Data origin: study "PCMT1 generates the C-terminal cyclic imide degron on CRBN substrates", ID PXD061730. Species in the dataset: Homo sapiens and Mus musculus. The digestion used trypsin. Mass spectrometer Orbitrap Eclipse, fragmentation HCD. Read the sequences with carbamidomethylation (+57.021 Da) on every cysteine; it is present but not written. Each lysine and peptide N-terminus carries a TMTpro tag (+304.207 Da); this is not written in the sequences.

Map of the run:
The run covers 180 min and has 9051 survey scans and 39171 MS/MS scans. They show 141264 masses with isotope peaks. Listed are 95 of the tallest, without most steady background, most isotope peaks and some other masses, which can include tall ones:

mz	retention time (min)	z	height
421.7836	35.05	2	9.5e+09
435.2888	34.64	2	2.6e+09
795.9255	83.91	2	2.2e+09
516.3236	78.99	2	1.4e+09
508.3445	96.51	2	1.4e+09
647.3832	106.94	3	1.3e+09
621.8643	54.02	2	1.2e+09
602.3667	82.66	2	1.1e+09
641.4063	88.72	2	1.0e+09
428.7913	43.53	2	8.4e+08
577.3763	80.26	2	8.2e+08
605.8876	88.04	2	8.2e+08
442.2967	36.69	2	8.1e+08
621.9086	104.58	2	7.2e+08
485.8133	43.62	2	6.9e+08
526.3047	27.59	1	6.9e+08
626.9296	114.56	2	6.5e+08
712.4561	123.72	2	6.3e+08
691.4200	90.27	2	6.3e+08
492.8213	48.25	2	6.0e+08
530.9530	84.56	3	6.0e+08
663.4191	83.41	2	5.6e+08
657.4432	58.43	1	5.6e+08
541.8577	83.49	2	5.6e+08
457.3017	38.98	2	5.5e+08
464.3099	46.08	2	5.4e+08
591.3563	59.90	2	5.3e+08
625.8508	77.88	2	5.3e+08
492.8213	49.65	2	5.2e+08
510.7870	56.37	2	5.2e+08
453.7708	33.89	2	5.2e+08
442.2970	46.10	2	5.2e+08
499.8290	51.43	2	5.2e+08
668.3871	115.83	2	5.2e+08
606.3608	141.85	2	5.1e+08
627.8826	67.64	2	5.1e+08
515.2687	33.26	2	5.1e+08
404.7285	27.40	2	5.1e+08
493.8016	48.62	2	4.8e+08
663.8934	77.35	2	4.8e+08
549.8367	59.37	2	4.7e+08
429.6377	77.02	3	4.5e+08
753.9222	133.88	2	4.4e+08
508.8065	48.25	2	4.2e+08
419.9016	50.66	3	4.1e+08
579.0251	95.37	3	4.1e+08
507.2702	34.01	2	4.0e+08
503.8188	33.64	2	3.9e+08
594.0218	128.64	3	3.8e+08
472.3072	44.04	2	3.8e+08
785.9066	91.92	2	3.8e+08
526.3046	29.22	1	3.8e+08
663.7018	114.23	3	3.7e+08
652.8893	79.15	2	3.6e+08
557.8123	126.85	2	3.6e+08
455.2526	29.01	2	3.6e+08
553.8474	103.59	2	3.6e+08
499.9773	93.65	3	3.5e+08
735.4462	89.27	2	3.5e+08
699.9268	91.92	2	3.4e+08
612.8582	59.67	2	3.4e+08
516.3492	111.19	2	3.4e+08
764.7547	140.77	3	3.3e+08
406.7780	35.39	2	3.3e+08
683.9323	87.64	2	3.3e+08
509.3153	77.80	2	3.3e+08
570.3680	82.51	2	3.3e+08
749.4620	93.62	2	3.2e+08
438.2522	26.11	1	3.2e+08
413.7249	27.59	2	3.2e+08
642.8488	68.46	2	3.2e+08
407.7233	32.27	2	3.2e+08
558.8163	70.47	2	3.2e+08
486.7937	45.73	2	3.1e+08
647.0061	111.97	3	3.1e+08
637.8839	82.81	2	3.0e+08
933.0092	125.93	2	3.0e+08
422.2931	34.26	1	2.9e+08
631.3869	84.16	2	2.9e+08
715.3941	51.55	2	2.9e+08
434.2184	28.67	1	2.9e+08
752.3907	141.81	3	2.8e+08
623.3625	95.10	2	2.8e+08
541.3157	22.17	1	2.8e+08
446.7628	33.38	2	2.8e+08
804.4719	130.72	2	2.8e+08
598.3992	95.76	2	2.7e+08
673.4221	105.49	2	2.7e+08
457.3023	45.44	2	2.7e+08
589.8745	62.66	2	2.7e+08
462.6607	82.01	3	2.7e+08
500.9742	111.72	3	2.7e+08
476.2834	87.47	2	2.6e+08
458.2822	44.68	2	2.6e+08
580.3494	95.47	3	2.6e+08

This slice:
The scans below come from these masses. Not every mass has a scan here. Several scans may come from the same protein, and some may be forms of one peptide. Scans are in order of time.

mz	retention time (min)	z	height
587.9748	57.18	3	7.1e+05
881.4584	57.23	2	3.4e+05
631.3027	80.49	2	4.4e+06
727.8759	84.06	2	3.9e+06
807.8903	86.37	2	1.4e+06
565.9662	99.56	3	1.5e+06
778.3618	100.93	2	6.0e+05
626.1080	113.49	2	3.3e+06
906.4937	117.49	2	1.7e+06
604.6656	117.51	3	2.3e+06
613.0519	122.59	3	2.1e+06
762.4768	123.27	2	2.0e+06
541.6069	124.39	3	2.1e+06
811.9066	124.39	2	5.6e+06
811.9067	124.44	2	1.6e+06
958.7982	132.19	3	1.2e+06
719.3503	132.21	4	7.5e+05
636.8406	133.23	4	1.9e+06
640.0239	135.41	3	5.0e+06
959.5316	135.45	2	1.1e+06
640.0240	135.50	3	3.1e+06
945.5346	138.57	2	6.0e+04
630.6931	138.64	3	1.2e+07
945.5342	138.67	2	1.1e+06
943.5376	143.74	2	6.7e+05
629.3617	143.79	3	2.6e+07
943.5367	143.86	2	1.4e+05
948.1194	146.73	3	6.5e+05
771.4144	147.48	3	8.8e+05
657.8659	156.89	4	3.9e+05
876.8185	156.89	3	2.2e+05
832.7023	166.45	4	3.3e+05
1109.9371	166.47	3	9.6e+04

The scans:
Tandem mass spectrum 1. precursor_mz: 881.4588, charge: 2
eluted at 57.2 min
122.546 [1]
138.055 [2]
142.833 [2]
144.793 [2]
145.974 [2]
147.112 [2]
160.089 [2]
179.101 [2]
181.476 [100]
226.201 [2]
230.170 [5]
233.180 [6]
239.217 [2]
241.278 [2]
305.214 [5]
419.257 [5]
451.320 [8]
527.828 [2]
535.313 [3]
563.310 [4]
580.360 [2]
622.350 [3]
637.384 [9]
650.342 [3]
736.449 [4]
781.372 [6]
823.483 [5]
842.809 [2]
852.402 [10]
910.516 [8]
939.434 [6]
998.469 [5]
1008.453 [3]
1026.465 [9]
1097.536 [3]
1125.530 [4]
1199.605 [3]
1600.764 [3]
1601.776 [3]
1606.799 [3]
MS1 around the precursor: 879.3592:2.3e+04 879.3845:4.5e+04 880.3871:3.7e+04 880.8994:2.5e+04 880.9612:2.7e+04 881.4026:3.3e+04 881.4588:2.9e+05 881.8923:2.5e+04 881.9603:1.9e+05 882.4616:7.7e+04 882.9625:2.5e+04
Best match: NGSSSDSSVGEK
Assignment confidence: very strong
From: Serine/threonine-protein kinase WNK1 (Wnk1, P83741)
Fragment matches: [(305.214, "intact tag"), (419.257, "b1"), (451.320, "y1"), (535.313, "a3"), (563.310, "b3"), (580.360, "y2"), (622.350, "a4"), (637.384, "y3"), (650.342, "b4"), (736.449, "y4"), (823.483, "y5"), (852.402, "b6"), (910.516, "y6"), (939.434, "b7"), (998.469, "a8"), (1008.453, "b8-H2O"), (1026.465, "b8"), (1097.536, "a9"), (1125.530, "b9"), (1199.605, "y9")]

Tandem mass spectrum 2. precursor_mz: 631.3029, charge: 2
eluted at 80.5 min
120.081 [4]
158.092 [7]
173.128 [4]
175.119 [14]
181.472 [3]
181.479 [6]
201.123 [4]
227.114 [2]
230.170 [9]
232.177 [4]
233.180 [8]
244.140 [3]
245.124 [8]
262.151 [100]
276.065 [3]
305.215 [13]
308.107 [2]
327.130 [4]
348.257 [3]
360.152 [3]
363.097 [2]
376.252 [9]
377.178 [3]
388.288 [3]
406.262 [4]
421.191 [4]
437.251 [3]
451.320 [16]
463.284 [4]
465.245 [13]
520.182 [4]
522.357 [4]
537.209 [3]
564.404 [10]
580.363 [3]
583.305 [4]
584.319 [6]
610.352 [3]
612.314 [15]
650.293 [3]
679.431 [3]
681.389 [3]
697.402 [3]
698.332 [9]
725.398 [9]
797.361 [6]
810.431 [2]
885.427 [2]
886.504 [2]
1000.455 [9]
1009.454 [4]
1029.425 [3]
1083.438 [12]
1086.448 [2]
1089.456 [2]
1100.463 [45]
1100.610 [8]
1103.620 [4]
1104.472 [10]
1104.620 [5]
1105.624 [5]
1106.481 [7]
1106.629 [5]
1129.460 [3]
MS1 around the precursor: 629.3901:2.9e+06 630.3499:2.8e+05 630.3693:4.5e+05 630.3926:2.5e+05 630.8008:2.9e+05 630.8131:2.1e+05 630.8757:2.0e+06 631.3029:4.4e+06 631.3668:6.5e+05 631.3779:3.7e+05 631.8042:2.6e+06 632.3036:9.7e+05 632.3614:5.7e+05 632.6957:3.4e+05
Best match: CFLCDSR
Assignment confidence: moderate
Other candidates: CFICDSR, very weak
Leucine and isoleucine cannot be told apart here.
From: Laminin subunit beta-2 (Lamb2, Q61292) (or a close relative)
Fragment matches for the first candidate: [(120.081, "imm F"), (158.092, "y1-NH3"), (175.119, "y1"), (244.140, "y2-H2O"), (245.124, "y2-NH3"), (262.151, "y2"), (276.065, "internal CD"), (305.215, "intact tag"), (360.152, "y3-NH3"), (363.097, "internal CDS"), (377.178, "y3"), (421.191, "internal FLC"), (437.251, "a1"), (465.245, "b1"), (520.182, "y4-NH3"), (537.209, "y4"), (584.319, "a2"), (612.314, "b2"), (650.293, "y5"), (697.402, "a3"), (725.398, "b3"), (797.361, "y6"), (885.427, "b4"), (1000.455, "b5")]

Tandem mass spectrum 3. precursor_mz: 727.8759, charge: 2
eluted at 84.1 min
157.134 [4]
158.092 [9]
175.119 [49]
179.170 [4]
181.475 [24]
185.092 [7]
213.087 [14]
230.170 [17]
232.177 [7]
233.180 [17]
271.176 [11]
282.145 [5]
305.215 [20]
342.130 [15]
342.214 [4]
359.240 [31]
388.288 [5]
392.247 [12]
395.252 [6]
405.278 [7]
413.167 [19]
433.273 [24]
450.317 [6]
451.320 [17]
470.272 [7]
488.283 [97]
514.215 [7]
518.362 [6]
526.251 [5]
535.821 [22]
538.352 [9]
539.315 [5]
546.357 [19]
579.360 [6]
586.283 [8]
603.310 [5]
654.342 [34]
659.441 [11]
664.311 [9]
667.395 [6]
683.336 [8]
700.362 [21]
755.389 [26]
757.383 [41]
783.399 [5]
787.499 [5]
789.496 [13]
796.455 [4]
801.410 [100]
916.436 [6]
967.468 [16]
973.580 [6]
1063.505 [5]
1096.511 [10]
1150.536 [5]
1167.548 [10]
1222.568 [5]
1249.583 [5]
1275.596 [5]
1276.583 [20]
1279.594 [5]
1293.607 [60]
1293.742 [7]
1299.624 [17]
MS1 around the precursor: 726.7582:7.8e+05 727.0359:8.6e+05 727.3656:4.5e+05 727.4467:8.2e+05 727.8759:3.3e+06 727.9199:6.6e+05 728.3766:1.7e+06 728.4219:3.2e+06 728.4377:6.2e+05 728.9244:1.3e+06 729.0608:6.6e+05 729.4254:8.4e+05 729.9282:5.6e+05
Best match: SFDTPDEAIR
Assignment confidence: very strong
From: 4-aminobutyrate aminotransferase, mitochondrial (Abat, P61922)
Fragment matches: [(158.092, "y1-NH3"), (175.119, "y1"), (185.092, "internal PD-CO"), (213.087, "internal PD"), (271.176, "y2-NH3"), (305.215, "intact tag"), (342.130, "internal PDE"), (342.214, "y3-NH3"), (359.240, "y3"), (392.247, "b1"), (413.167, "internal PDEA"), (470.272, "y4-H2O"), (488.283, "y4"), (526.251, "internal PDEAI"), (539.315, "b2"), (586.283, "y5-NH3"), (603.310, "y5"), (654.342, "b3"), (683.336, "y6-NH3"), (700.362, "y6"), (755.389, "b4"), (783.399, "y7-H2O"), (801.410, "y7"), (916.436, "y8"), (967.468, "b6"), (1063.505, "y9"), (1096.511, "b7"), (1167.548, "b8")]

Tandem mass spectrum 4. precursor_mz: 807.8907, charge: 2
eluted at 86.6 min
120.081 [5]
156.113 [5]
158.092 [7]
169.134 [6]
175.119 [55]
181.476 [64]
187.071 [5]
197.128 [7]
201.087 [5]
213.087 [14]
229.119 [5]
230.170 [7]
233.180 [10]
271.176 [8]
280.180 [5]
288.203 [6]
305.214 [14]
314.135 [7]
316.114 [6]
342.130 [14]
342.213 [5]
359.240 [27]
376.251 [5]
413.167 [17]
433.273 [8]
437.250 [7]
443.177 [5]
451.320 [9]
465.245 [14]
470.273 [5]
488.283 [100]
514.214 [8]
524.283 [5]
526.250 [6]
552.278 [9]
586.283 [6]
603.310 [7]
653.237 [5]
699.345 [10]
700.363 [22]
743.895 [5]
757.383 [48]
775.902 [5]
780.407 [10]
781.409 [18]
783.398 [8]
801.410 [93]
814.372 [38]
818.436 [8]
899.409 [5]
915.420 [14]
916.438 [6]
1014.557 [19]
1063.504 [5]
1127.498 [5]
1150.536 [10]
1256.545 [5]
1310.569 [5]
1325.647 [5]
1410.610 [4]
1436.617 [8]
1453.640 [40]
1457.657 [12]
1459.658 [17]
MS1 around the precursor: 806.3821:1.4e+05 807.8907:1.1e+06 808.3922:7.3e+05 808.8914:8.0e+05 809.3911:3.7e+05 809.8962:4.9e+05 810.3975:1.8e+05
Relative to scan 3, this peptide measures about 160.03 Da heavier. Recurring here: scan 3's y1, y3, y4, y5, y6, y7, y8 and y9. Shifted by that mass: that scan's b1 to 552.278 (b2 here), b2 to 699.345 (b3 here), b3 to 814.372 (b4 here), b4 to 915.420 (b5 here), b6 to 1127.498 (b7 here).
Best match: CSFDTPDEAIR
Assignment confidence: very strong
From: 4-aminobutyrate aminotransferase, mitochondrial (Abat, P61922)
Fragment matches: [(120.081, "imm F"), (158.092, "y1-NH3"), (175.119, "y1"), (201.087, "internal EA"), (213.087, "internal PD"), (271.176, "y2-NH3"), (288.203, "y2"), (305.214, "intact tag"), (314.135, "internal DTP"), (316.114, "internal DEA"), (342.130, "internal PDE"), (342.213, "y3-NH3"), (359.240, "y3"), (413.167, "internal PDEA"), (437.250, "a1"), (443.177, "internal TPDE"), (465.245, "b1"), (470.273, "y4-H2O"), (488.283, "y4"), (524.283, "a2"), (526.250, "internal PDEAI"), (552.278, "b2"), (586.283, "y5-NH3"), (603.310, "y5"), (699.345, "b3"), (700.363, "y6"), (783.398, "y7-H2O"), (801.410, "y7"), (814.372, "b4"), (899.409, "y8-NH3"), (915.420, "b5"), (916.438, "y8"), (1063.504, "y9"), (1127.498, "b7"), (1150.536, "y10"), (1256.545, "b8")]

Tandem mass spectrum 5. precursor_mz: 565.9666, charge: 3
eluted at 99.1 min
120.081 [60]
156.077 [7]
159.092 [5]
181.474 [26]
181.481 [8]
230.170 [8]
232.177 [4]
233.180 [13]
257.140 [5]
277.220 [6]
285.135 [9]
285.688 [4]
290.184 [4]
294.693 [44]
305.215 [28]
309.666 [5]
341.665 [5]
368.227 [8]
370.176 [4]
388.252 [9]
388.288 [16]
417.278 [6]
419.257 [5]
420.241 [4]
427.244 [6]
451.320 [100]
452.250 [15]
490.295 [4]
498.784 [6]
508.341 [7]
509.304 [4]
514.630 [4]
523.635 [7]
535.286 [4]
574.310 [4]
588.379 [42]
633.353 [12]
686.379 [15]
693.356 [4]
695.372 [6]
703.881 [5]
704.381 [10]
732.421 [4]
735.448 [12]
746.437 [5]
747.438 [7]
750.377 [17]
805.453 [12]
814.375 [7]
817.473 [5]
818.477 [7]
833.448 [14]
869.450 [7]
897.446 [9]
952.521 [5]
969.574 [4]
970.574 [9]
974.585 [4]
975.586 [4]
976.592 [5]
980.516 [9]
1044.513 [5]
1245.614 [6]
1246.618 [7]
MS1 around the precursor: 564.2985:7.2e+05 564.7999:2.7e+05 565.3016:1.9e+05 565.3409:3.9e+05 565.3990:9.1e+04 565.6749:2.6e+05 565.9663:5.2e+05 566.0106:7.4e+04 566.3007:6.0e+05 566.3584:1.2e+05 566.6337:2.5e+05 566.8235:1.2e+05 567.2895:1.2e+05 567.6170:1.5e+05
Best match: M(+15.99)M(+15.99)TGGFFHK
Assignment confidence: very strong
From: 4-aminobutyrate aminotransferase, mitochondrial (Abat, P61922)
Fragment matches: [(120.081, "imm F"), (257.140, "internal FH-CO"), (285.135, "internal FH"), (294.693, "y2++"), (305.215, "intact tag"), (368.227, "y3++"), (451.320, "y1"), (452.250, "b1"), (498.784, "y6++"), (535.286, "b2-CH4SO"), (588.379, "y2"), (693.356, "b4-CH4SO"), (735.448, "y3"), (750.377, "b5-CH4SO"), (814.375, "b5"), (897.446, "b6-CH4SO"), (1044.513, "b7-CH4SO")]

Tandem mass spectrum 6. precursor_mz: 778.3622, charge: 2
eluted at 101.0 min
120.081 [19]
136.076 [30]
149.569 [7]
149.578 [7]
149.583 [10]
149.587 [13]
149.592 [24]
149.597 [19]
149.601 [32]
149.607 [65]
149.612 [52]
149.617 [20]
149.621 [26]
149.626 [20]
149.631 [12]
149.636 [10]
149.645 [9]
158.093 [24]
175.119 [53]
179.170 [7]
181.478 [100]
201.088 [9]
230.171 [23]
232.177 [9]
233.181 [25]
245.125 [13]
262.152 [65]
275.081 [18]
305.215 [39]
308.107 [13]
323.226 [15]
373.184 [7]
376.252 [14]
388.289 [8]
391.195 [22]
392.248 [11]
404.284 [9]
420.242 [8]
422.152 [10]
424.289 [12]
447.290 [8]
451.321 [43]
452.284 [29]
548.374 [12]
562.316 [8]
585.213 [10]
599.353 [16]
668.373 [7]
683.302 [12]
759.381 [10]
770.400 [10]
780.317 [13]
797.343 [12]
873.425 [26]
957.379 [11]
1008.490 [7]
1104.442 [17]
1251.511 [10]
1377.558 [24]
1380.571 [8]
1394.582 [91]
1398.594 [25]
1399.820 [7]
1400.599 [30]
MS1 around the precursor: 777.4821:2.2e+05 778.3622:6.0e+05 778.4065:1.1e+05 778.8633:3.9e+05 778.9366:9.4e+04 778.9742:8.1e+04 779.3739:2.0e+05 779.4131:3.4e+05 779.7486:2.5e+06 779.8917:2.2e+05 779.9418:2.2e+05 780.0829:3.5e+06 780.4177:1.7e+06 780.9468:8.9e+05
Best match: FFCNYEESR
Assignment confidence: very strong
From: 4-aminobutyrate aminotransferase, mitochondrial (Abat, P61922)
Fragment matches: [(120.081, "imm F"), (136.076, "imm Y"), (158.093, "y1-NH3"), (175.119, "y1"), (245.125, "y2-NH3"), (262.152, "y2"), (305.215, "intact tag"), (373.184, "y3-H2O"), (391.195, "y3"), (422.152, "internal FCN"), (424.289, "a1"), (452.284, "b1"), (585.213, "internal FCNY"), (599.353, "b2"), (683.302, "y5"), (759.381, "b3"), (780.317, "y6-NH3"), (797.343, "y6"), (873.425, "b4"), (957.379, "y7"), (1104.442, "y8")]

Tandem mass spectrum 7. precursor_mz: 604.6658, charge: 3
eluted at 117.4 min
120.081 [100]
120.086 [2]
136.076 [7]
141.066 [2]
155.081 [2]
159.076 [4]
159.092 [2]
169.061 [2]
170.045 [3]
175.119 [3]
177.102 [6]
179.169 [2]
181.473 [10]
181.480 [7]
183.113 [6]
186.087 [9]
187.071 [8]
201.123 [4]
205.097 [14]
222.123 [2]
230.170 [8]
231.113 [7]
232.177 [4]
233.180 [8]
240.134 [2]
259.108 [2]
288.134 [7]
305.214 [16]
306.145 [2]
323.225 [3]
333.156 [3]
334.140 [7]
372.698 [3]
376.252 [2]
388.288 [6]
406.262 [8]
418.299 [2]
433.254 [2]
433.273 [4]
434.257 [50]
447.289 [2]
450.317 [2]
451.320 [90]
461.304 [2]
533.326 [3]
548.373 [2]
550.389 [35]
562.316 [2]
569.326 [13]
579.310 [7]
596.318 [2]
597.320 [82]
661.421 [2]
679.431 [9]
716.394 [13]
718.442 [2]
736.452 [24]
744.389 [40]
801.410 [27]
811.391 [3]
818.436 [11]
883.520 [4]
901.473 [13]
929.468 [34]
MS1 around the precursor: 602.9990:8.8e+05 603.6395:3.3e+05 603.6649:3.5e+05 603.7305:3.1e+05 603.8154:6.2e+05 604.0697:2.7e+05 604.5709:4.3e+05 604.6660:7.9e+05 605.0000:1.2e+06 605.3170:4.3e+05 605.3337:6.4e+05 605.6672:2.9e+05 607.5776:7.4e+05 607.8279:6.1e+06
Best match: EYFGQFGEVK
Assignment confidence: very strong
From: RNA-binding protein Musashi homolog 1 (Msi1, Q61474)
Fragment matches: [(120.081, "imm F"), (136.076, "imm Y"), (159.076, "internal GE-CO"), (169.061, "internal GE-H2O"), (177.102, "internal FG-CO"), (186.087, "internal GQ"), (187.071, "internal GE"), (205.097, "internal FG"), (305.214, "intact tag"), (333.156, "internal FGQ"), (334.140, "internal FGE"), (406.262, "a1"), (434.257, "b1"), (451.320, "y1"), (550.389, "y2"), (569.326, "a2"), (579.310, "b2-H2O"), (597.320, "b2"), (661.421, "y3-H2O"), (679.431, "y3"), (716.394, "a3"), (718.442, "y4-H2O"), (736.452, "y4"), (744.389, "b3"), (801.410, "b4"), (883.520, "y5"), (901.473, "a5"), (929.468, "b5")]

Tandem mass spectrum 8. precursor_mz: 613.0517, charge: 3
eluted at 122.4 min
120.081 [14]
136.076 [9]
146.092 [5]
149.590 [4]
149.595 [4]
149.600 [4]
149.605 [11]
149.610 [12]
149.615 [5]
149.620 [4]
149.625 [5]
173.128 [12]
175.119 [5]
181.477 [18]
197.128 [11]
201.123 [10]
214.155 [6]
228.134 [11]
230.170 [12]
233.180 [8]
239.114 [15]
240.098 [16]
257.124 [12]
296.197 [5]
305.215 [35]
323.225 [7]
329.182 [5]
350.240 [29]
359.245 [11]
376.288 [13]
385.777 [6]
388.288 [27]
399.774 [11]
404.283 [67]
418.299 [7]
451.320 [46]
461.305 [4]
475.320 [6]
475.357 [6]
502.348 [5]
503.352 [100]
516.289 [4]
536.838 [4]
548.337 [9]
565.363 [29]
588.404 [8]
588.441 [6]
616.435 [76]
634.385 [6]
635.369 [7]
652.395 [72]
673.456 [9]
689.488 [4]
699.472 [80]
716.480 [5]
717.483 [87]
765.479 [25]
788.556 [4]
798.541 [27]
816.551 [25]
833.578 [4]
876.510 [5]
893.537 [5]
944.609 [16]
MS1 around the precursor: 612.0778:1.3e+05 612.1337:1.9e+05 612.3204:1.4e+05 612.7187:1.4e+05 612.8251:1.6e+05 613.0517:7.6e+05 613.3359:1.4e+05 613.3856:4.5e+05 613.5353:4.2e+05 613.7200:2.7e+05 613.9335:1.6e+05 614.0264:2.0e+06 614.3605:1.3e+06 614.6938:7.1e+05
Best match: VVITVQQLSNK
Assignment confidence: very strong
From: Rab GTPase-activating protein 1-like (Rabgap1l, A6H6A9)
Fragment matches: [(173.128, "internal TV-CO"), (201.123, "internal TV"), (228.134, "internal VQ"), (257.124, "internal QQ"), (305.215, "intact tag"), (329.182, "internal TVQ"), (376.288, "a1"), (404.283, "b1"), (451.320, "y1"), (475.357, "a2"), (503.352, "b2"), (548.337, "y2-NH3"), (565.363, "y2"), (588.441, "a3"), (616.435, "b3"), (634.385, "y3-H2O"), (635.369, "y3-NH3"), (652.395, "y3"), (689.488, "a4"), (699.472, "b4-H2O"), (717.483, "b4"), (765.479, "y4"), (788.556, "a5"), (798.541, "b5-H2O"), (816.551, "b5"), (876.510, "y5-NH3"), (893.537, "y5"), (944.609, "b6")]

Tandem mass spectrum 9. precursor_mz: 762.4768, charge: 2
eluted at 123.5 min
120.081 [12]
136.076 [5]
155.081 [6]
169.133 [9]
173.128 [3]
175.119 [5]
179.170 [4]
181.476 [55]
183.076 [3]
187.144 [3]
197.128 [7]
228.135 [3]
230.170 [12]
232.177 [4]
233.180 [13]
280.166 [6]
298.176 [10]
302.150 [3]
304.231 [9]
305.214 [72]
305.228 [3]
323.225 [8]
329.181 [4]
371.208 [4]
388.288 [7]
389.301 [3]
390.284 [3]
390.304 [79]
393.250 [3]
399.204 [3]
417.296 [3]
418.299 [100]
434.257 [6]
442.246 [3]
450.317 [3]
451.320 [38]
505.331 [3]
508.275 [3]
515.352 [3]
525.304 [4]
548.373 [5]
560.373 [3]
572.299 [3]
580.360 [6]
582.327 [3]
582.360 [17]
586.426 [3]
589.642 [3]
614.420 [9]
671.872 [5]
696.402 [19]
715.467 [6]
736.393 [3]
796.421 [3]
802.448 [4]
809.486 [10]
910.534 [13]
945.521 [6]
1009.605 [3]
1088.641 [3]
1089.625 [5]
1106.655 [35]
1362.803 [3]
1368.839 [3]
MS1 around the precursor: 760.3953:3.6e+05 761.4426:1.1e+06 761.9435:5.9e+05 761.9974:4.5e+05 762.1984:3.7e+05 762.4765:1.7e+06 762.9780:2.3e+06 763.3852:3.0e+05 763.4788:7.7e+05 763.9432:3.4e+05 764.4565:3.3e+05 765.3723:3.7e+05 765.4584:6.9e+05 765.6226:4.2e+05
Best match: IPVTLNMK
Assignment confidence: very strong
From: Acyl-protein thioesterase 2 (Lypla2, Q9WTL7)
Fragment matches: [(169.133, "internal PV-CO"), (197.128, "internal PV"), (228.135, "internal LN"), (280.166, "internal PVT-H2O"), (298.176, "internal PVT"), (305.214, "intact tag"), (329.181, "internal TLN"), (390.304, "a1"), (418.299, "b1"), (451.320, "y1"), (515.352, "b2"), (525.304, "internal PVTLN"), (582.360, "y2"), (586.426, "a3"), (614.420, "b3"), (696.402, "y3"), (715.467, "b4"), (809.486, "y4"), (910.534, "y5"), (1009.605, "y6"), (1088.641, "y7-H2O"), (1089.625, "y7-NH3"), (1106.655, "y7")]

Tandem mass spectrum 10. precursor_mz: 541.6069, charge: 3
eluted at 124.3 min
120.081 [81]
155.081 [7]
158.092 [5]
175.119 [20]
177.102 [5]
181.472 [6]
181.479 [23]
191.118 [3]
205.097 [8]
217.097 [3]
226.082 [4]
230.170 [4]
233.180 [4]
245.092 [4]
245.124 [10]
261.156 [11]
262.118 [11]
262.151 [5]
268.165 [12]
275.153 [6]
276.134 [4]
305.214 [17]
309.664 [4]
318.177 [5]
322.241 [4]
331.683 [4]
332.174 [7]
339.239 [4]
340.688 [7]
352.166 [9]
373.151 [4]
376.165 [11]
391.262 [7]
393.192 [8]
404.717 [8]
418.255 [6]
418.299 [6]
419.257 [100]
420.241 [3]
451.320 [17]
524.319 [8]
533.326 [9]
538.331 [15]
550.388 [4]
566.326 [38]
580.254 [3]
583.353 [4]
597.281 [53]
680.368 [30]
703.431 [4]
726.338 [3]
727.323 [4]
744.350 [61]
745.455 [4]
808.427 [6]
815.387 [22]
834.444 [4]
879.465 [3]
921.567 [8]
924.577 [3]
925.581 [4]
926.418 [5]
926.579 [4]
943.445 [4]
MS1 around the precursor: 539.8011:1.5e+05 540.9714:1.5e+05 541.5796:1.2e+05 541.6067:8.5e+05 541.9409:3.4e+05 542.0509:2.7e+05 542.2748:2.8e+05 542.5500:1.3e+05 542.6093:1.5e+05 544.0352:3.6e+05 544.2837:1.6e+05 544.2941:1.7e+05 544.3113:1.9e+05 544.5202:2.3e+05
Best match: NFNQAFGFMSR
Assignment confidence: very strong
From: Pterin-4-alpha-carbinolamine dehydratase 2 (Pcbd2, Q9CZL5)
Fragment matches: [(120.081, "imm F"), (158.092, "y1-NH3"), (175.119, "y1"), (177.102, "internal FG-CO"), (205.097, "internal FG"), (245.124, "y2-NH3"), (262.118, "y4-NH3++"), (262.151, "y2"), (276.134, "internal AFG"), (305.214, "intact tag"), (352.166, "internal FGF"), (376.165, "y3-NH3"), (391.262, "a1"), (393.192, "y3"), (419.257, "b1"), (538.331, "a2"), (566.326, "b2"), (580.254, "y5-NH3"), (597.281, "y5"), (680.368, "b3"), (726.338, "y6-H2O"), (727.323, "y6-NH3"), (744.350, "y6"), (808.427, "b4"), (815.387, "y7"), (879.465, "b5"), (926.418, "y8-NH3"), (943.445, "y8")]

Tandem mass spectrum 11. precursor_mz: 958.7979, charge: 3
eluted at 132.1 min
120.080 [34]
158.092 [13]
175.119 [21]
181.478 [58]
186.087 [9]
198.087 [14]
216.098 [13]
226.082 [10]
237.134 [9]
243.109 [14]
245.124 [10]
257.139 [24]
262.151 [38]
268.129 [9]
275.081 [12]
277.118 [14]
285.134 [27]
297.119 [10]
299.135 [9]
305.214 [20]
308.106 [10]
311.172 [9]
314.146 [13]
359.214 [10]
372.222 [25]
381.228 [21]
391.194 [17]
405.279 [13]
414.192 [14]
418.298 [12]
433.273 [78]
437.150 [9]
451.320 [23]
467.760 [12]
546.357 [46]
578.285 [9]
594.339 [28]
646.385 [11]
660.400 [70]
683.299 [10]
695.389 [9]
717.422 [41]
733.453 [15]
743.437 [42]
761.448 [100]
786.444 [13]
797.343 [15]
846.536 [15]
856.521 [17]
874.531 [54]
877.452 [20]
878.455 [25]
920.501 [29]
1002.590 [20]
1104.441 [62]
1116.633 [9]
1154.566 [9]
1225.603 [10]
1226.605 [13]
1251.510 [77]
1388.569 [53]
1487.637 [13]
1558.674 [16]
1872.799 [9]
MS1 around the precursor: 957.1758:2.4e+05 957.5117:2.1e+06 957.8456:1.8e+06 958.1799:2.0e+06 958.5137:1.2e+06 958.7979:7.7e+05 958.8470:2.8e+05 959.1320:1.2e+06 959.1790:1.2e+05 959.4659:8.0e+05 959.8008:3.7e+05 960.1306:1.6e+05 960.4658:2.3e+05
Compared with scan 6, the neutral mass is about 1318.66 Da heavier. The peaks in common include that scan's y1, y2, y3, y5, y6 and y8.
Best match: QLNTIQNAEAVHFFCNYEESR
Assignment confidence: very strong
From: 4-aminobutyrate aminotransferase, mitochondrial (Abat, P61922)
Fragment matches: [(120.080, "imm F"), (158.092, "y1-NH3"), (175.119, "y1"), (186.087, "internal NA"), (198.087, "internal NT-H2O"), (216.098, "internal NT"), (237.134, "internal VH"), (243.109, "internal QN"), (245.124, "y2-NH3"), (257.139, "internal HF-CO"), (262.151, "y2"), (275.081, "internal CN"), (285.134, "internal HF"), (305.214, "intact tag"), (308.106, "internal FC"), (314.146, "internal QNA"), (391.194, "y3"), (405.279, "a1"), (433.273, "b1"), (546.357, "b2"), (660.400, "b3"), (683.299, "y5"), (733.453, "a4"), (743.437, "b4-H2O"), (761.448, "b4"), (797.343, "y6"), (846.536, "a5"), (856.521, "b5-H2O"), (874.531, "b5"), (1002.590, "b6"), (1104.441, "y8"), (1116.633, "b7"), (1251.510, "y9"), (1388.569, "y10"), (1487.637, "y11"), (1558.674, "y12"), (1872.799, "y15")]
Likely co-fragmented peptide: INNACFEAVVVTNTIPQEDK [z=3] - y1 451.320, b3 646.385, y3 695.389, b4 717.422, b5 877.452, y5 920.501

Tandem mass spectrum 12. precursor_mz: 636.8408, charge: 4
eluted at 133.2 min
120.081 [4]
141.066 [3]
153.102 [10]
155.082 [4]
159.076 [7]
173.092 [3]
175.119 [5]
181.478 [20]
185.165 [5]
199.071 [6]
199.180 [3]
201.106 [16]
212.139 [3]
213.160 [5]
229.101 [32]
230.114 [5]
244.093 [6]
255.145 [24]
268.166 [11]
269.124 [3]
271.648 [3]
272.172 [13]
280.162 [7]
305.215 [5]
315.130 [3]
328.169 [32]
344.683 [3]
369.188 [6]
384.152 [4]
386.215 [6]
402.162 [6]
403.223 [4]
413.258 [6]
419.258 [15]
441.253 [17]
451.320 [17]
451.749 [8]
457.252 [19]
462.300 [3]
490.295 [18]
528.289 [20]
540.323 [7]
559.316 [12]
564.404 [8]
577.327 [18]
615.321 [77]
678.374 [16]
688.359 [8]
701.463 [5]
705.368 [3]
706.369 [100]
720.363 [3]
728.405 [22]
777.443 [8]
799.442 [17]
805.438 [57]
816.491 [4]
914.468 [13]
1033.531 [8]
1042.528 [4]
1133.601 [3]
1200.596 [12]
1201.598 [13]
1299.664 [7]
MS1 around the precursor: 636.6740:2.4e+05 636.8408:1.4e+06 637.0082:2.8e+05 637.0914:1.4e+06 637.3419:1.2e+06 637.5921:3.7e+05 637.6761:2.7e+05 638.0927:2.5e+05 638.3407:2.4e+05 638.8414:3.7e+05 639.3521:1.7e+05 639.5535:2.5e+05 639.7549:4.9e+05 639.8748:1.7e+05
Best match: NASEVPMVLVGTQDAISAANPR
Assignment confidence: very strong
From: Arf-GAP with GTPase, ANK repeat and PH domain-containing protein 3 (Agap3, Q8VHH5)
Fragment matches: [(141.066, "internal AS-H2O"), (159.076, "internal AS"), (175.119, "y1"), (185.165, "internal VL-CO"), (201.106, "internal PM-CO"), (213.160, "internal VL"), (229.101, "internal PM"), (230.114, "internal TQ"), (244.093, "internal QD"), (255.145, "y2-NH3"), (272.172, "y2"), (305.215, "intact tag"), (315.130, "internal QDA"), (328.169, "internal VPM"), (369.188, "y3-NH3"), (386.215, "y3"), (402.162, "internal GTQD"), (419.258, "b1"), (441.253, "internal PMVL"), (457.252, "y4"), (462.300, "a2"), (490.295, "b2"), (528.289, "y5"), (540.323, "internal PMVLV"), (559.316, "b3-H2O"), (577.327, "b3"), (615.321, "y6"), (678.374, "a4"), (688.359, "b4-H2O"), (706.369, "b4"), (728.405, "y7"), (777.443, "a5"), (799.442, "y8"), (805.438, "b5"), (914.468, "y9"), (1033.531, "b7"), (1042.528, "y10"), (1200.596, "y12"), (1201.598, "y12 M+1"), (1299.664, "y13")]

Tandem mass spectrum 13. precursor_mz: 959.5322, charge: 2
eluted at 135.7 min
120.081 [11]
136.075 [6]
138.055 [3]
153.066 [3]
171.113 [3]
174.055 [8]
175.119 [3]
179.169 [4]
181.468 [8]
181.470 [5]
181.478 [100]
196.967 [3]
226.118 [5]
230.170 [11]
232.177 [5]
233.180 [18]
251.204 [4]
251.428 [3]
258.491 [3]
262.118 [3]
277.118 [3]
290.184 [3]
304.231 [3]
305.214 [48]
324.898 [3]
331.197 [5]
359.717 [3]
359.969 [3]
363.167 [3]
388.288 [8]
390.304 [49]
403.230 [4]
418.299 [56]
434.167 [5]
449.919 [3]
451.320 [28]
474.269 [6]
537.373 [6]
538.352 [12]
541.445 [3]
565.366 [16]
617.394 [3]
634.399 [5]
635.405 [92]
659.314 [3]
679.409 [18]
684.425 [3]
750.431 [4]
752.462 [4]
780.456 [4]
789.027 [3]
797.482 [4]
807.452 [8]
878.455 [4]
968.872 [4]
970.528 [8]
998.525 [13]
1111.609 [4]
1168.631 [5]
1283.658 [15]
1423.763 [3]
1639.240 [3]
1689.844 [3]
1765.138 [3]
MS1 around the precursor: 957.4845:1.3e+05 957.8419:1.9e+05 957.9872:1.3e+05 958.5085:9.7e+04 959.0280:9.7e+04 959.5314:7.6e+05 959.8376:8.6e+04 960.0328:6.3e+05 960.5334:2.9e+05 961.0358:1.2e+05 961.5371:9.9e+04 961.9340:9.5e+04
Best match: IFNTW(+31.99)LGDPSK
Assignment confidence: strong
From: 4-aminobutyrate aminotransferase, mitochondrial (Abat, P61922)
Fragment matches: [(120.081, "imm F"), (171.113, "internal LG"), (262.118, "internal FN"), (305.214, "intact tag"), (363.167, "internal FNT"), (390.304, "a1"), (418.299, "b1"), (434.167, "internal NTW(+31.99)"), (451.320, "y1"), (537.373, "a2"), (538.352, "y2"), (565.366, "b2"), (617.394, "y3-H2O"), (635.405, "y3"), (679.409, "b3"), (750.431, "y4"), (752.462, "a4"), (780.456, "b4"), (807.452, "y5"), (970.528, "a5"), (998.525, "b5"), (1111.609, "b6"), (1168.631, "b7"), (1283.658, "b8")]

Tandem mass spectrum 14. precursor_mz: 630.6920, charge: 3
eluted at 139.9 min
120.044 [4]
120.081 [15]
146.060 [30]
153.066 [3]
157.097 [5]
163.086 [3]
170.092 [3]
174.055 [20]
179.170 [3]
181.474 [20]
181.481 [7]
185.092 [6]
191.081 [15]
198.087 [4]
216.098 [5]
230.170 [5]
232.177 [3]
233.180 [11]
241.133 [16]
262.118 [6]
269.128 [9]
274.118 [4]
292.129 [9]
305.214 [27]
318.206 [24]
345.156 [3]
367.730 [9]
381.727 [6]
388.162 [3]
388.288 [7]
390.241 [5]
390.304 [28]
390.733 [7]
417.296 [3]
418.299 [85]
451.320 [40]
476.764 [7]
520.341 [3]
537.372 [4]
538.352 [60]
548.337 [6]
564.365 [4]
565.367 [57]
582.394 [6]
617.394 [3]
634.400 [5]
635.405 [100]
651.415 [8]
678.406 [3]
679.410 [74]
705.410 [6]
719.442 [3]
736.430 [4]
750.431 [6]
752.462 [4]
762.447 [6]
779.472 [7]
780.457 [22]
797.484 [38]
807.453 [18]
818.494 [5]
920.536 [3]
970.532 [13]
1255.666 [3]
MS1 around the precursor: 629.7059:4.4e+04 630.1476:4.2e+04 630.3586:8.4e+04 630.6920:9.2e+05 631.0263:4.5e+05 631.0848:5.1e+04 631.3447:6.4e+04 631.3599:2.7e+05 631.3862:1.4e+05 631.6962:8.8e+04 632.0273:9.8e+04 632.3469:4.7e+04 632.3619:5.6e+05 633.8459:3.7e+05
Against scan 13, the neutral mass is about 28.00 Da lighter. The peaks in common include that scan's b2, b3, b4, y1, y2, y3, y4 and y5. Shifted by that mass: scan 13's b5 to 970.532, b8 to 1255.666.
Best match: IFNTW(+3.99)LGDPSK
Assignment confidence: strong
From: 4-aminobutyrate aminotransferase, mitochondrial (Abat, P61922)
Fragment matches: [(120.081, "imm F"), (157.097, "internal PS-CO"), (185.092, "internal PS"), (198.087, "internal NT-H2O"), (216.098, "internal NT"), (262.118, "internal FN"), (274.118, "internal TW(+3.99)-H2O"), (292.129, "internal TW(+3.99)"), (305.214, "intact tag"), (318.206, "y3++"), (390.304, "a1"), (418.299, "b1"), (451.320, "y1"), (520.341, "y2-H2O"), (537.372, "a2"), (538.352, "y2"), (565.367, "b2"), (617.394, "y3-H2O"), (635.405, "y3"), (651.415, "a3"), (679.410, "b3"), (750.431, "y4"), (752.462, "a4"), (762.447, "b4-H2O"), (780.457, "b4"), (807.453, "y5"), (920.536, "y6"), (970.532, "b5"), (1255.666, "b8")]

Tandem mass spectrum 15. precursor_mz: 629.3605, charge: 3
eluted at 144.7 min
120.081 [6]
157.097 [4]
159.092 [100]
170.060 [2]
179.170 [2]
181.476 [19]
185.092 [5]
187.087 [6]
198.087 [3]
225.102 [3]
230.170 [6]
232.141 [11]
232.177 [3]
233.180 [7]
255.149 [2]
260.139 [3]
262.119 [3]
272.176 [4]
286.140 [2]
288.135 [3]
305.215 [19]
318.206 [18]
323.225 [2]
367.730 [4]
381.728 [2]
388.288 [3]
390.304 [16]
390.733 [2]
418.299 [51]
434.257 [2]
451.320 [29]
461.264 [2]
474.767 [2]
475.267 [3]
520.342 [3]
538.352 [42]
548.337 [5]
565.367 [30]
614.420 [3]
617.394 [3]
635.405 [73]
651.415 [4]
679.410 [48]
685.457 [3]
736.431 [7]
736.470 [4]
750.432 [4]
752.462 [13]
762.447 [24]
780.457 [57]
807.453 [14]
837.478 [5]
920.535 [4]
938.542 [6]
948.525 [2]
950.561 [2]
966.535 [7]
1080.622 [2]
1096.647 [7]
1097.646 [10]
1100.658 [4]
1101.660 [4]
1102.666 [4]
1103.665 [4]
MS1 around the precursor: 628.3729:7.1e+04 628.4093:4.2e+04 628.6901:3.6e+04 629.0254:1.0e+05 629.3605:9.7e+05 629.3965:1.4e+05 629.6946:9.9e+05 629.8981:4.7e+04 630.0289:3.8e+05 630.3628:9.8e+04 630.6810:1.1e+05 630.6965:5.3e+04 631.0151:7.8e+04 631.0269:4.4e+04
Relative to scan 14, the neutral mass is about 3.99 Da lighter. The peaks in common include that scan's b4, y1, y2, y3, y3++, y4, y5 and y6. Shifted by that mass: scan 14's b5 to 966.535.
Best match: IFNTWLGDPSK
Assignment confidence: very strong
From: 4-aminobutyrate aminotransferase, mitochondrial (Abat, P61922)
Fragment matches: [(120.081, "imm F"), (157.097, "internal PS-CO"), (159.092, "imm W"), (185.092, "internal PS"), (260.139, "internal TW-CO"), (262.119, "internal FN"), (286.140, "internal LGD"), (288.135, "internal TW"), (305.215, "intact tag"), (318.206, "y3++"), (390.304, "a1"), (418.299, "b1"), (451.320, "y1"), (520.342, "y2-H2O"), (538.352, "y2"), (565.367, "b2"), (617.394, "y3-H2O"), (635.405, "y3"), (651.415, "a3"), (679.410, "b3"), (750.432, "y4"), (752.462, "a4"), (762.447, "b4-H2O"), (780.457, "b4"), (807.453, "y5"), (920.535, "y6"), (938.542, "a5"), (948.525, "b5-H2O"), (966.535, "b5")]

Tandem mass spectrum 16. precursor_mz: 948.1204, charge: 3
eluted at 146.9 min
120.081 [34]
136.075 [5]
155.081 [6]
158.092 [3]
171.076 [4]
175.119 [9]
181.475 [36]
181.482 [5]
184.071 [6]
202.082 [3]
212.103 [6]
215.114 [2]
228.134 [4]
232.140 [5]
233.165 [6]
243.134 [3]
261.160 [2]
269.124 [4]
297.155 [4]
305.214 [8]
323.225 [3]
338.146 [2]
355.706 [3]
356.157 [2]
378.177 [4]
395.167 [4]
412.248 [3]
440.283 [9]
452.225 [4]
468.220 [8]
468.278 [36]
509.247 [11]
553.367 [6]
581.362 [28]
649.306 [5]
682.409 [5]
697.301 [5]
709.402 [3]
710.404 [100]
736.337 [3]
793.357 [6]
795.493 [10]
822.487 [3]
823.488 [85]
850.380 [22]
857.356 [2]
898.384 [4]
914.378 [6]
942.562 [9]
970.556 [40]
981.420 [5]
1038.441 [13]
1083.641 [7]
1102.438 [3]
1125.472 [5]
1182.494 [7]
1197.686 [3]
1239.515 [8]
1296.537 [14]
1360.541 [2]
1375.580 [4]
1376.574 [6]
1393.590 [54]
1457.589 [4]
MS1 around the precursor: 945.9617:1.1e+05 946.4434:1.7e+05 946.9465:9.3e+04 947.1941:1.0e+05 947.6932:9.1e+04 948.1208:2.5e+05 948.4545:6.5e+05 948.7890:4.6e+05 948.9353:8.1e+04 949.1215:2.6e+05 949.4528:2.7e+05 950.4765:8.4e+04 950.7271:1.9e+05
Best match: YIELFLNSTPGGGSGM(+15.99)GGSGMGGYGR
Assignment confidence: weak
Other candidates: YIELFLNSTPGGGSGMGGSGM(+15.99)GGYGR, weak
Too few site-determining ions to place the modification firmly.
From: Heterogeneous nuclear ribonucleoprotein H3 (HNRNPH3, P31942, Homo sapiens)
Fragment matches for the first candidate: [(120.081, "imm F"), (136.075, "imm Y"), (155.081, "internal PG"), (158.092, "y1-NH3"), (175.119, "y1"), (184.071, "internal NS-H2O"), (202.082, "internal NS"), (212.103, "internal PGG"), (215.114, "y2-NH3"), (228.134, "internal LN"), (232.140, "y2"), (233.165, "internal LF-CO"), (243.134, "internal IE"), (261.160, "internal LF"), (269.124, "internal PGGG"), (305.214, "intact tag"), (356.157, "internal PGGGS"), (378.177, "y3-NH3"), (440.283, "a1"), (452.225, "y4"), (468.278, "b1"), (509.247, "y5"), (553.367, "a2"), (581.362, "b2"), (682.409, "a3"), (710.404, "b3"), (795.493, "a4"), (823.488, "b4"), (898.384, "y10"), (942.562, "a5"), (970.556, "b5"), (981.420, "y11-CH4SO"), (1038.441, "y12-CH4SO"), (1083.641, "b6"), (1102.438, "y12"), (1125.472, "y13-CH4SO"), (1182.494, "y14-CH4SO"), (1197.686, "b7"), (1239.515, "y15-CH4SO"), (1296.537, "y16-CH4SO"), (1360.541, "y16"), (1393.590, "y17-CH4SO"), (1457.589, "y17")]

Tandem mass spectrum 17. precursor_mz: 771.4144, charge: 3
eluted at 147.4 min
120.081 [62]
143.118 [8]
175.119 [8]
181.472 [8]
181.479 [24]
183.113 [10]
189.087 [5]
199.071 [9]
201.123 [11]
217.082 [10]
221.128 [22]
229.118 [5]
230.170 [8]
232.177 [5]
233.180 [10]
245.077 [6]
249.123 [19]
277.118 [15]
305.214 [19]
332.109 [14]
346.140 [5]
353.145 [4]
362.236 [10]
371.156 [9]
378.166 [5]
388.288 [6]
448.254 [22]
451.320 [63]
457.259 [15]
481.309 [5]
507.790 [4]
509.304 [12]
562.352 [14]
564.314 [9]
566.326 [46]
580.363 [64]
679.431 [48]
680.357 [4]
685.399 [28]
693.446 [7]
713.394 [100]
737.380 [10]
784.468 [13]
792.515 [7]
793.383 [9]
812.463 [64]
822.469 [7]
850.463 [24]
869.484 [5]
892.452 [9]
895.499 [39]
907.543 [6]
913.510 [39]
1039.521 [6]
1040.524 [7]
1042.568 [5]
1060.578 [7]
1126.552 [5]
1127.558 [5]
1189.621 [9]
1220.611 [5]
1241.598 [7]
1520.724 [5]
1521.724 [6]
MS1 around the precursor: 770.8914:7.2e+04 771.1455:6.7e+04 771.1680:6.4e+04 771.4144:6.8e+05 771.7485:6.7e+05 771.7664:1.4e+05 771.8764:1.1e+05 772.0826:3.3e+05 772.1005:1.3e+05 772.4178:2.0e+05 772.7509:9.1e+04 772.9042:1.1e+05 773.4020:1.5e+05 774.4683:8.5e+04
Best match: GFGFVTFESEDIVEK
Assignment confidence: very strong
From: RNA-binding protein Musashi homolog 1 (Msi1, Q61474)
Fragment matches: [(120.081, "imm F"), (183.113, "internal VT-H2O"), (189.087, "internal ES-CO"), (199.071, "internal ES-H2O"), (201.123, "internal VT"), (217.082, "internal ES"), (221.128, "internal TF-CO"), (229.118, "internal DI"), (245.077, "internal ED"), (249.123, "internal TF"), (277.118, "internal FE"), (305.214, "intact tag"), (332.109, "internal SED"), (362.236, "b1"), (378.166, "internal TFE"), (451.320, "y1"), (481.309, "a2"), (509.304, "b2"), (562.352, "y2-H2O"), (566.326, "b3"), (580.363, "y2"), (679.431, "y3"), (685.399, "a4"), (713.394, "b4"), (784.468, "a5"), (792.515, "y4"), (812.463, "b5"), (895.499, "b6-H2O"), (907.543, "y5"), (913.510, "b6"), (1042.568, "b7-H2O"), (1060.578, "b7"), (1189.621, "b8"), (1520.724, "b11"), (1521.724, "b11 M+1")]

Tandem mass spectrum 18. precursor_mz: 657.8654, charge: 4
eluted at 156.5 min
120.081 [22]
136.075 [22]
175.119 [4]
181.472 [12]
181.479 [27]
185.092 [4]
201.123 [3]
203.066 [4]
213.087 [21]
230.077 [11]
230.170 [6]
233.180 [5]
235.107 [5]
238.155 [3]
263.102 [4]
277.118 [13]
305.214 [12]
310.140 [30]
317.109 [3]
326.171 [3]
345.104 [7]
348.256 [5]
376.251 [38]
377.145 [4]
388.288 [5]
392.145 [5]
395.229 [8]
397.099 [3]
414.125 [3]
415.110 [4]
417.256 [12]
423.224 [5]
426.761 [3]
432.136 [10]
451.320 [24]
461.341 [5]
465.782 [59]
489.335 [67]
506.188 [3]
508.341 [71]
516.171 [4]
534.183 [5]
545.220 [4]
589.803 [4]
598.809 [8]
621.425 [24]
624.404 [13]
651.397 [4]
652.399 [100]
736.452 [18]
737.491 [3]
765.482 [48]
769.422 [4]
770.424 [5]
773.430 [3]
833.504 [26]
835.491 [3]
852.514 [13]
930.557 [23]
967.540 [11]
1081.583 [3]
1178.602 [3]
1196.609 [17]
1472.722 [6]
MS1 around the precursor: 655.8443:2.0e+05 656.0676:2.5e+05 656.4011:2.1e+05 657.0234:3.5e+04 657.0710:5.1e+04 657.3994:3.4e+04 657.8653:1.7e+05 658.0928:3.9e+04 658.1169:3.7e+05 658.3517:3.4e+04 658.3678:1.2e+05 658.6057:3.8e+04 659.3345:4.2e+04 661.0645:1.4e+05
Best match: ALYLSDNDFEILPPDIGK
Assignment confidence: very strong
From: Ras suppressor protein 1 (Rsu1, Q01730)
Fragment matches: [(120.081, "imm F"), (136.075, "imm Y"), (185.092, "internal PD-CO"), (201.123, "internal LS"), (203.066, "internal SD"), (213.087, "internal PD"), (230.077, "internal DN"), (235.107, "internal DF-CO"), (263.102, "internal DF"), (277.118, "internal FE"), (305.214, "intact tag"), (310.140, "internal PPD"), (317.109, "internal SDN"), (326.171, "internal PDI"), (345.104, "internal DND"), (348.256, "a1"), (376.251, "b1"), (377.145, "internal NDF"), (392.145, "internal DFE"), (417.256, "y5++"), (423.224, "internal LPPD"), (432.136, "internal SDND"), (451.320, "y1"), (461.341, "a2"), (465.782, "y6++"), (489.335, "b2"), (506.188, "internal NDFE"), (508.341, "y2"), (621.425, "y3"), (624.404, "a3"), (652.399, "b3"), (736.452, "y4"), (737.491, "a4"), (765.482, "b4"), (833.504, "y5"), (852.514, "b5"), (930.557, "y6"), (967.540, "b6"), (1081.583, "b7"), (1178.602, "b8-H2O"), (1196.609, "b8"), (1472.722, "b10")]

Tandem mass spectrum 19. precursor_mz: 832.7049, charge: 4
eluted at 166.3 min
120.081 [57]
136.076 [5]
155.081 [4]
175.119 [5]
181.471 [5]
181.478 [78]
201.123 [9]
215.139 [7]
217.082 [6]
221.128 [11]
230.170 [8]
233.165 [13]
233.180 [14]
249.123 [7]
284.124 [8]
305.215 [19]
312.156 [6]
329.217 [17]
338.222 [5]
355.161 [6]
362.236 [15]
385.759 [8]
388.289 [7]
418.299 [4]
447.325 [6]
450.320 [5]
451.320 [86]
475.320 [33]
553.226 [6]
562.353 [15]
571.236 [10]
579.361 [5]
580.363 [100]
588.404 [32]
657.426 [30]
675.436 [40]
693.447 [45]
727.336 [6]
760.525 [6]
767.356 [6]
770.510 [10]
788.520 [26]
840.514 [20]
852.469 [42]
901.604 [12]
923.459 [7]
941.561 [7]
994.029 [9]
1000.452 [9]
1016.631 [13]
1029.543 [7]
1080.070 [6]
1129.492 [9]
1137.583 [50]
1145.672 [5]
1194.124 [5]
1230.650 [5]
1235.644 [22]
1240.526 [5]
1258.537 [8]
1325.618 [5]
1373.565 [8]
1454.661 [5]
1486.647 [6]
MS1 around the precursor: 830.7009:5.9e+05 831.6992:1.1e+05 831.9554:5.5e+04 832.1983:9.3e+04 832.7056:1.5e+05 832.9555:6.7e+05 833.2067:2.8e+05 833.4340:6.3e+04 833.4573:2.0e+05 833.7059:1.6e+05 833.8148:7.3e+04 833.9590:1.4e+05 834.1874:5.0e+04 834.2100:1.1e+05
Best match: GIISILDEECLRPGEATDLTFLEK
Assignment confidence: very strong
From: Unconventional myosin-Ic (Myo1c, Q9WTI7)
Fragment matches: [(120.081, "imm F"), (155.081, "internal PG"), (201.123, "internal IS"), (215.139, "internal LT"), (217.082, "internal TD"), (221.128, "internal TF-CO"), (249.123, "internal TF"), (284.124, "internal PGE"), (305.215, "intact tag"), (338.222, "y3-H2O++"), (355.161, "internal PGEA"), (362.236, "b1"), (447.325, "a2"), (451.320, "y1"), (475.320, "b2"), (562.353, "y2-H2O"), (571.236, "internal PGEATD"), (580.363, "y2"), (588.404, "b3"), (657.426, "b4-H2O"), (675.436, "b4"), (693.447, "y3"), (760.525, "a5"), (770.510, "b5-H2O"), (788.520, "b5"), (840.514, "y4"), (852.469, "b12++"), (901.604, "b6"), (941.561, "y5"), (994.029, "b15++"), (1016.631, "b7"), (1029.543, "b16++"), (1080.070, "b17++"), (1137.583, "b18++"), (1145.672, "b8"), (1194.124, "b19++"), (1235.644, "b20-H2O++")]

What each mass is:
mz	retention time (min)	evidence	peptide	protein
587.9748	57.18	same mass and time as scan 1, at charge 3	NGSSSDSSVGEK	Wnk1
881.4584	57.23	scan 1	NGSSSDSSVGEK	Wnk1
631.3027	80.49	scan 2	CFLCDSR (I or L uncertain)	Lamb2 (or a close relative)
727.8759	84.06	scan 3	SFDTPDEAIR	Abat
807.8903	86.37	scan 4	CSFDTPDEAIR	Abat
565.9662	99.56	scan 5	M(+15.99)M(+15.99)TGGFFHK	Abat
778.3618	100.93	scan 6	FFCNYEESR	Abat
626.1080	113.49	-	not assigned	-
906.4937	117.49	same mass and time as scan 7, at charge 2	EYFGQFGEVK	Msi1
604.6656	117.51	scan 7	EYFGQFGEVK	Msi1
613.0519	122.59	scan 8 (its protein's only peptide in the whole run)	VVITVQQLSNK	Rabgap1l (rests on one peptide)
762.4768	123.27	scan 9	IPVTLNMK	Lypla2
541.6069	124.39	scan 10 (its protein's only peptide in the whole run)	NFNQAFGFMSR	Pcbd2 (rests on one peptide)
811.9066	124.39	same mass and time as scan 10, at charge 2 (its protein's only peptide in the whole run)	NFNQAFGFMSR	Pcbd2 (rests on one peptide)
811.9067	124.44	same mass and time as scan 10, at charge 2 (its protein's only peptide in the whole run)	NFNQAFGFMSR	Pcbd2 (rests on one peptide)
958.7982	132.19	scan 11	QLNTIQNAEAVHFFCNYEESR	Abat
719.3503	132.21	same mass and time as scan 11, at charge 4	QLNTIQNAEAVHFFCNYEESR	Abat
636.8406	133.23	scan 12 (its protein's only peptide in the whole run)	NASEVPMVLVGTQDAISAANPR	Agap3 (rests on one peptide)
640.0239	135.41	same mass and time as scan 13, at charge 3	IFNTW(+31.99)LGDPSK	Abat
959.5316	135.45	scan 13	IFNTW(+31.99)LGDPSK	Abat
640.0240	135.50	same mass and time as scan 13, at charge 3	IFNTW(+31.99)LGDPSK	Abat
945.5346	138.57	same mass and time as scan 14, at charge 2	IFNTW(+3.99)LGDPSK	Abat
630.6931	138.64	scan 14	IFNTW(+3.99)LGDPSK	Abat
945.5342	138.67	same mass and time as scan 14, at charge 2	IFNTW(+3.99)LGDPSK	Abat
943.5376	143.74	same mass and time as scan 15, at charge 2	IFNTWLGDPSK	Abat
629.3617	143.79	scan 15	IFNTWLGDPSK	Abat
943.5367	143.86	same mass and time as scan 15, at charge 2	IFNTWLGDPSK	Abat
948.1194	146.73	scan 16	YIELFLNSTPGGGSGM(+15.99)GGSGMGGYGR (site uncertain)	HNRNPH3
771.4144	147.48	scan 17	GFGFVTFESEDIVEK	Msi1
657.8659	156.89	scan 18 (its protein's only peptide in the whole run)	ALYLSDNDFEILPPDIGK	Rsu1 (rests on one peptide)
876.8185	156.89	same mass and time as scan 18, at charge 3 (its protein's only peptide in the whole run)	ALYLSDNDFEILPPDIGK	Rsu1 (rests on one peptide)
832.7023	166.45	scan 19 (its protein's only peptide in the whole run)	GIISILDEECLRPGEATDLTFLEK	Myo1c (rests on one peptide)
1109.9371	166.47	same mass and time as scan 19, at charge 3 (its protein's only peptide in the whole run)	GIISILDEECLRPGEATDLTFLEK	Myo1c (rests on one peptide)

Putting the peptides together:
- Scans 3, 4, 5, 6, 11, 13, 14 and 15: 6 peptides of 4-aminobutyrate aminotransferase, mitochondrial (Abat, P61922). These scans cover residues 61-81, 359-367, 378-388 and 440-450 of its 500 residues.
- Scans 7 and 17: 2 peptides of RNA-binding protein Musashi homolog 1 (Msi1, Q61474). These scans cover residues 38-47 and 151-165 of its 362 residues.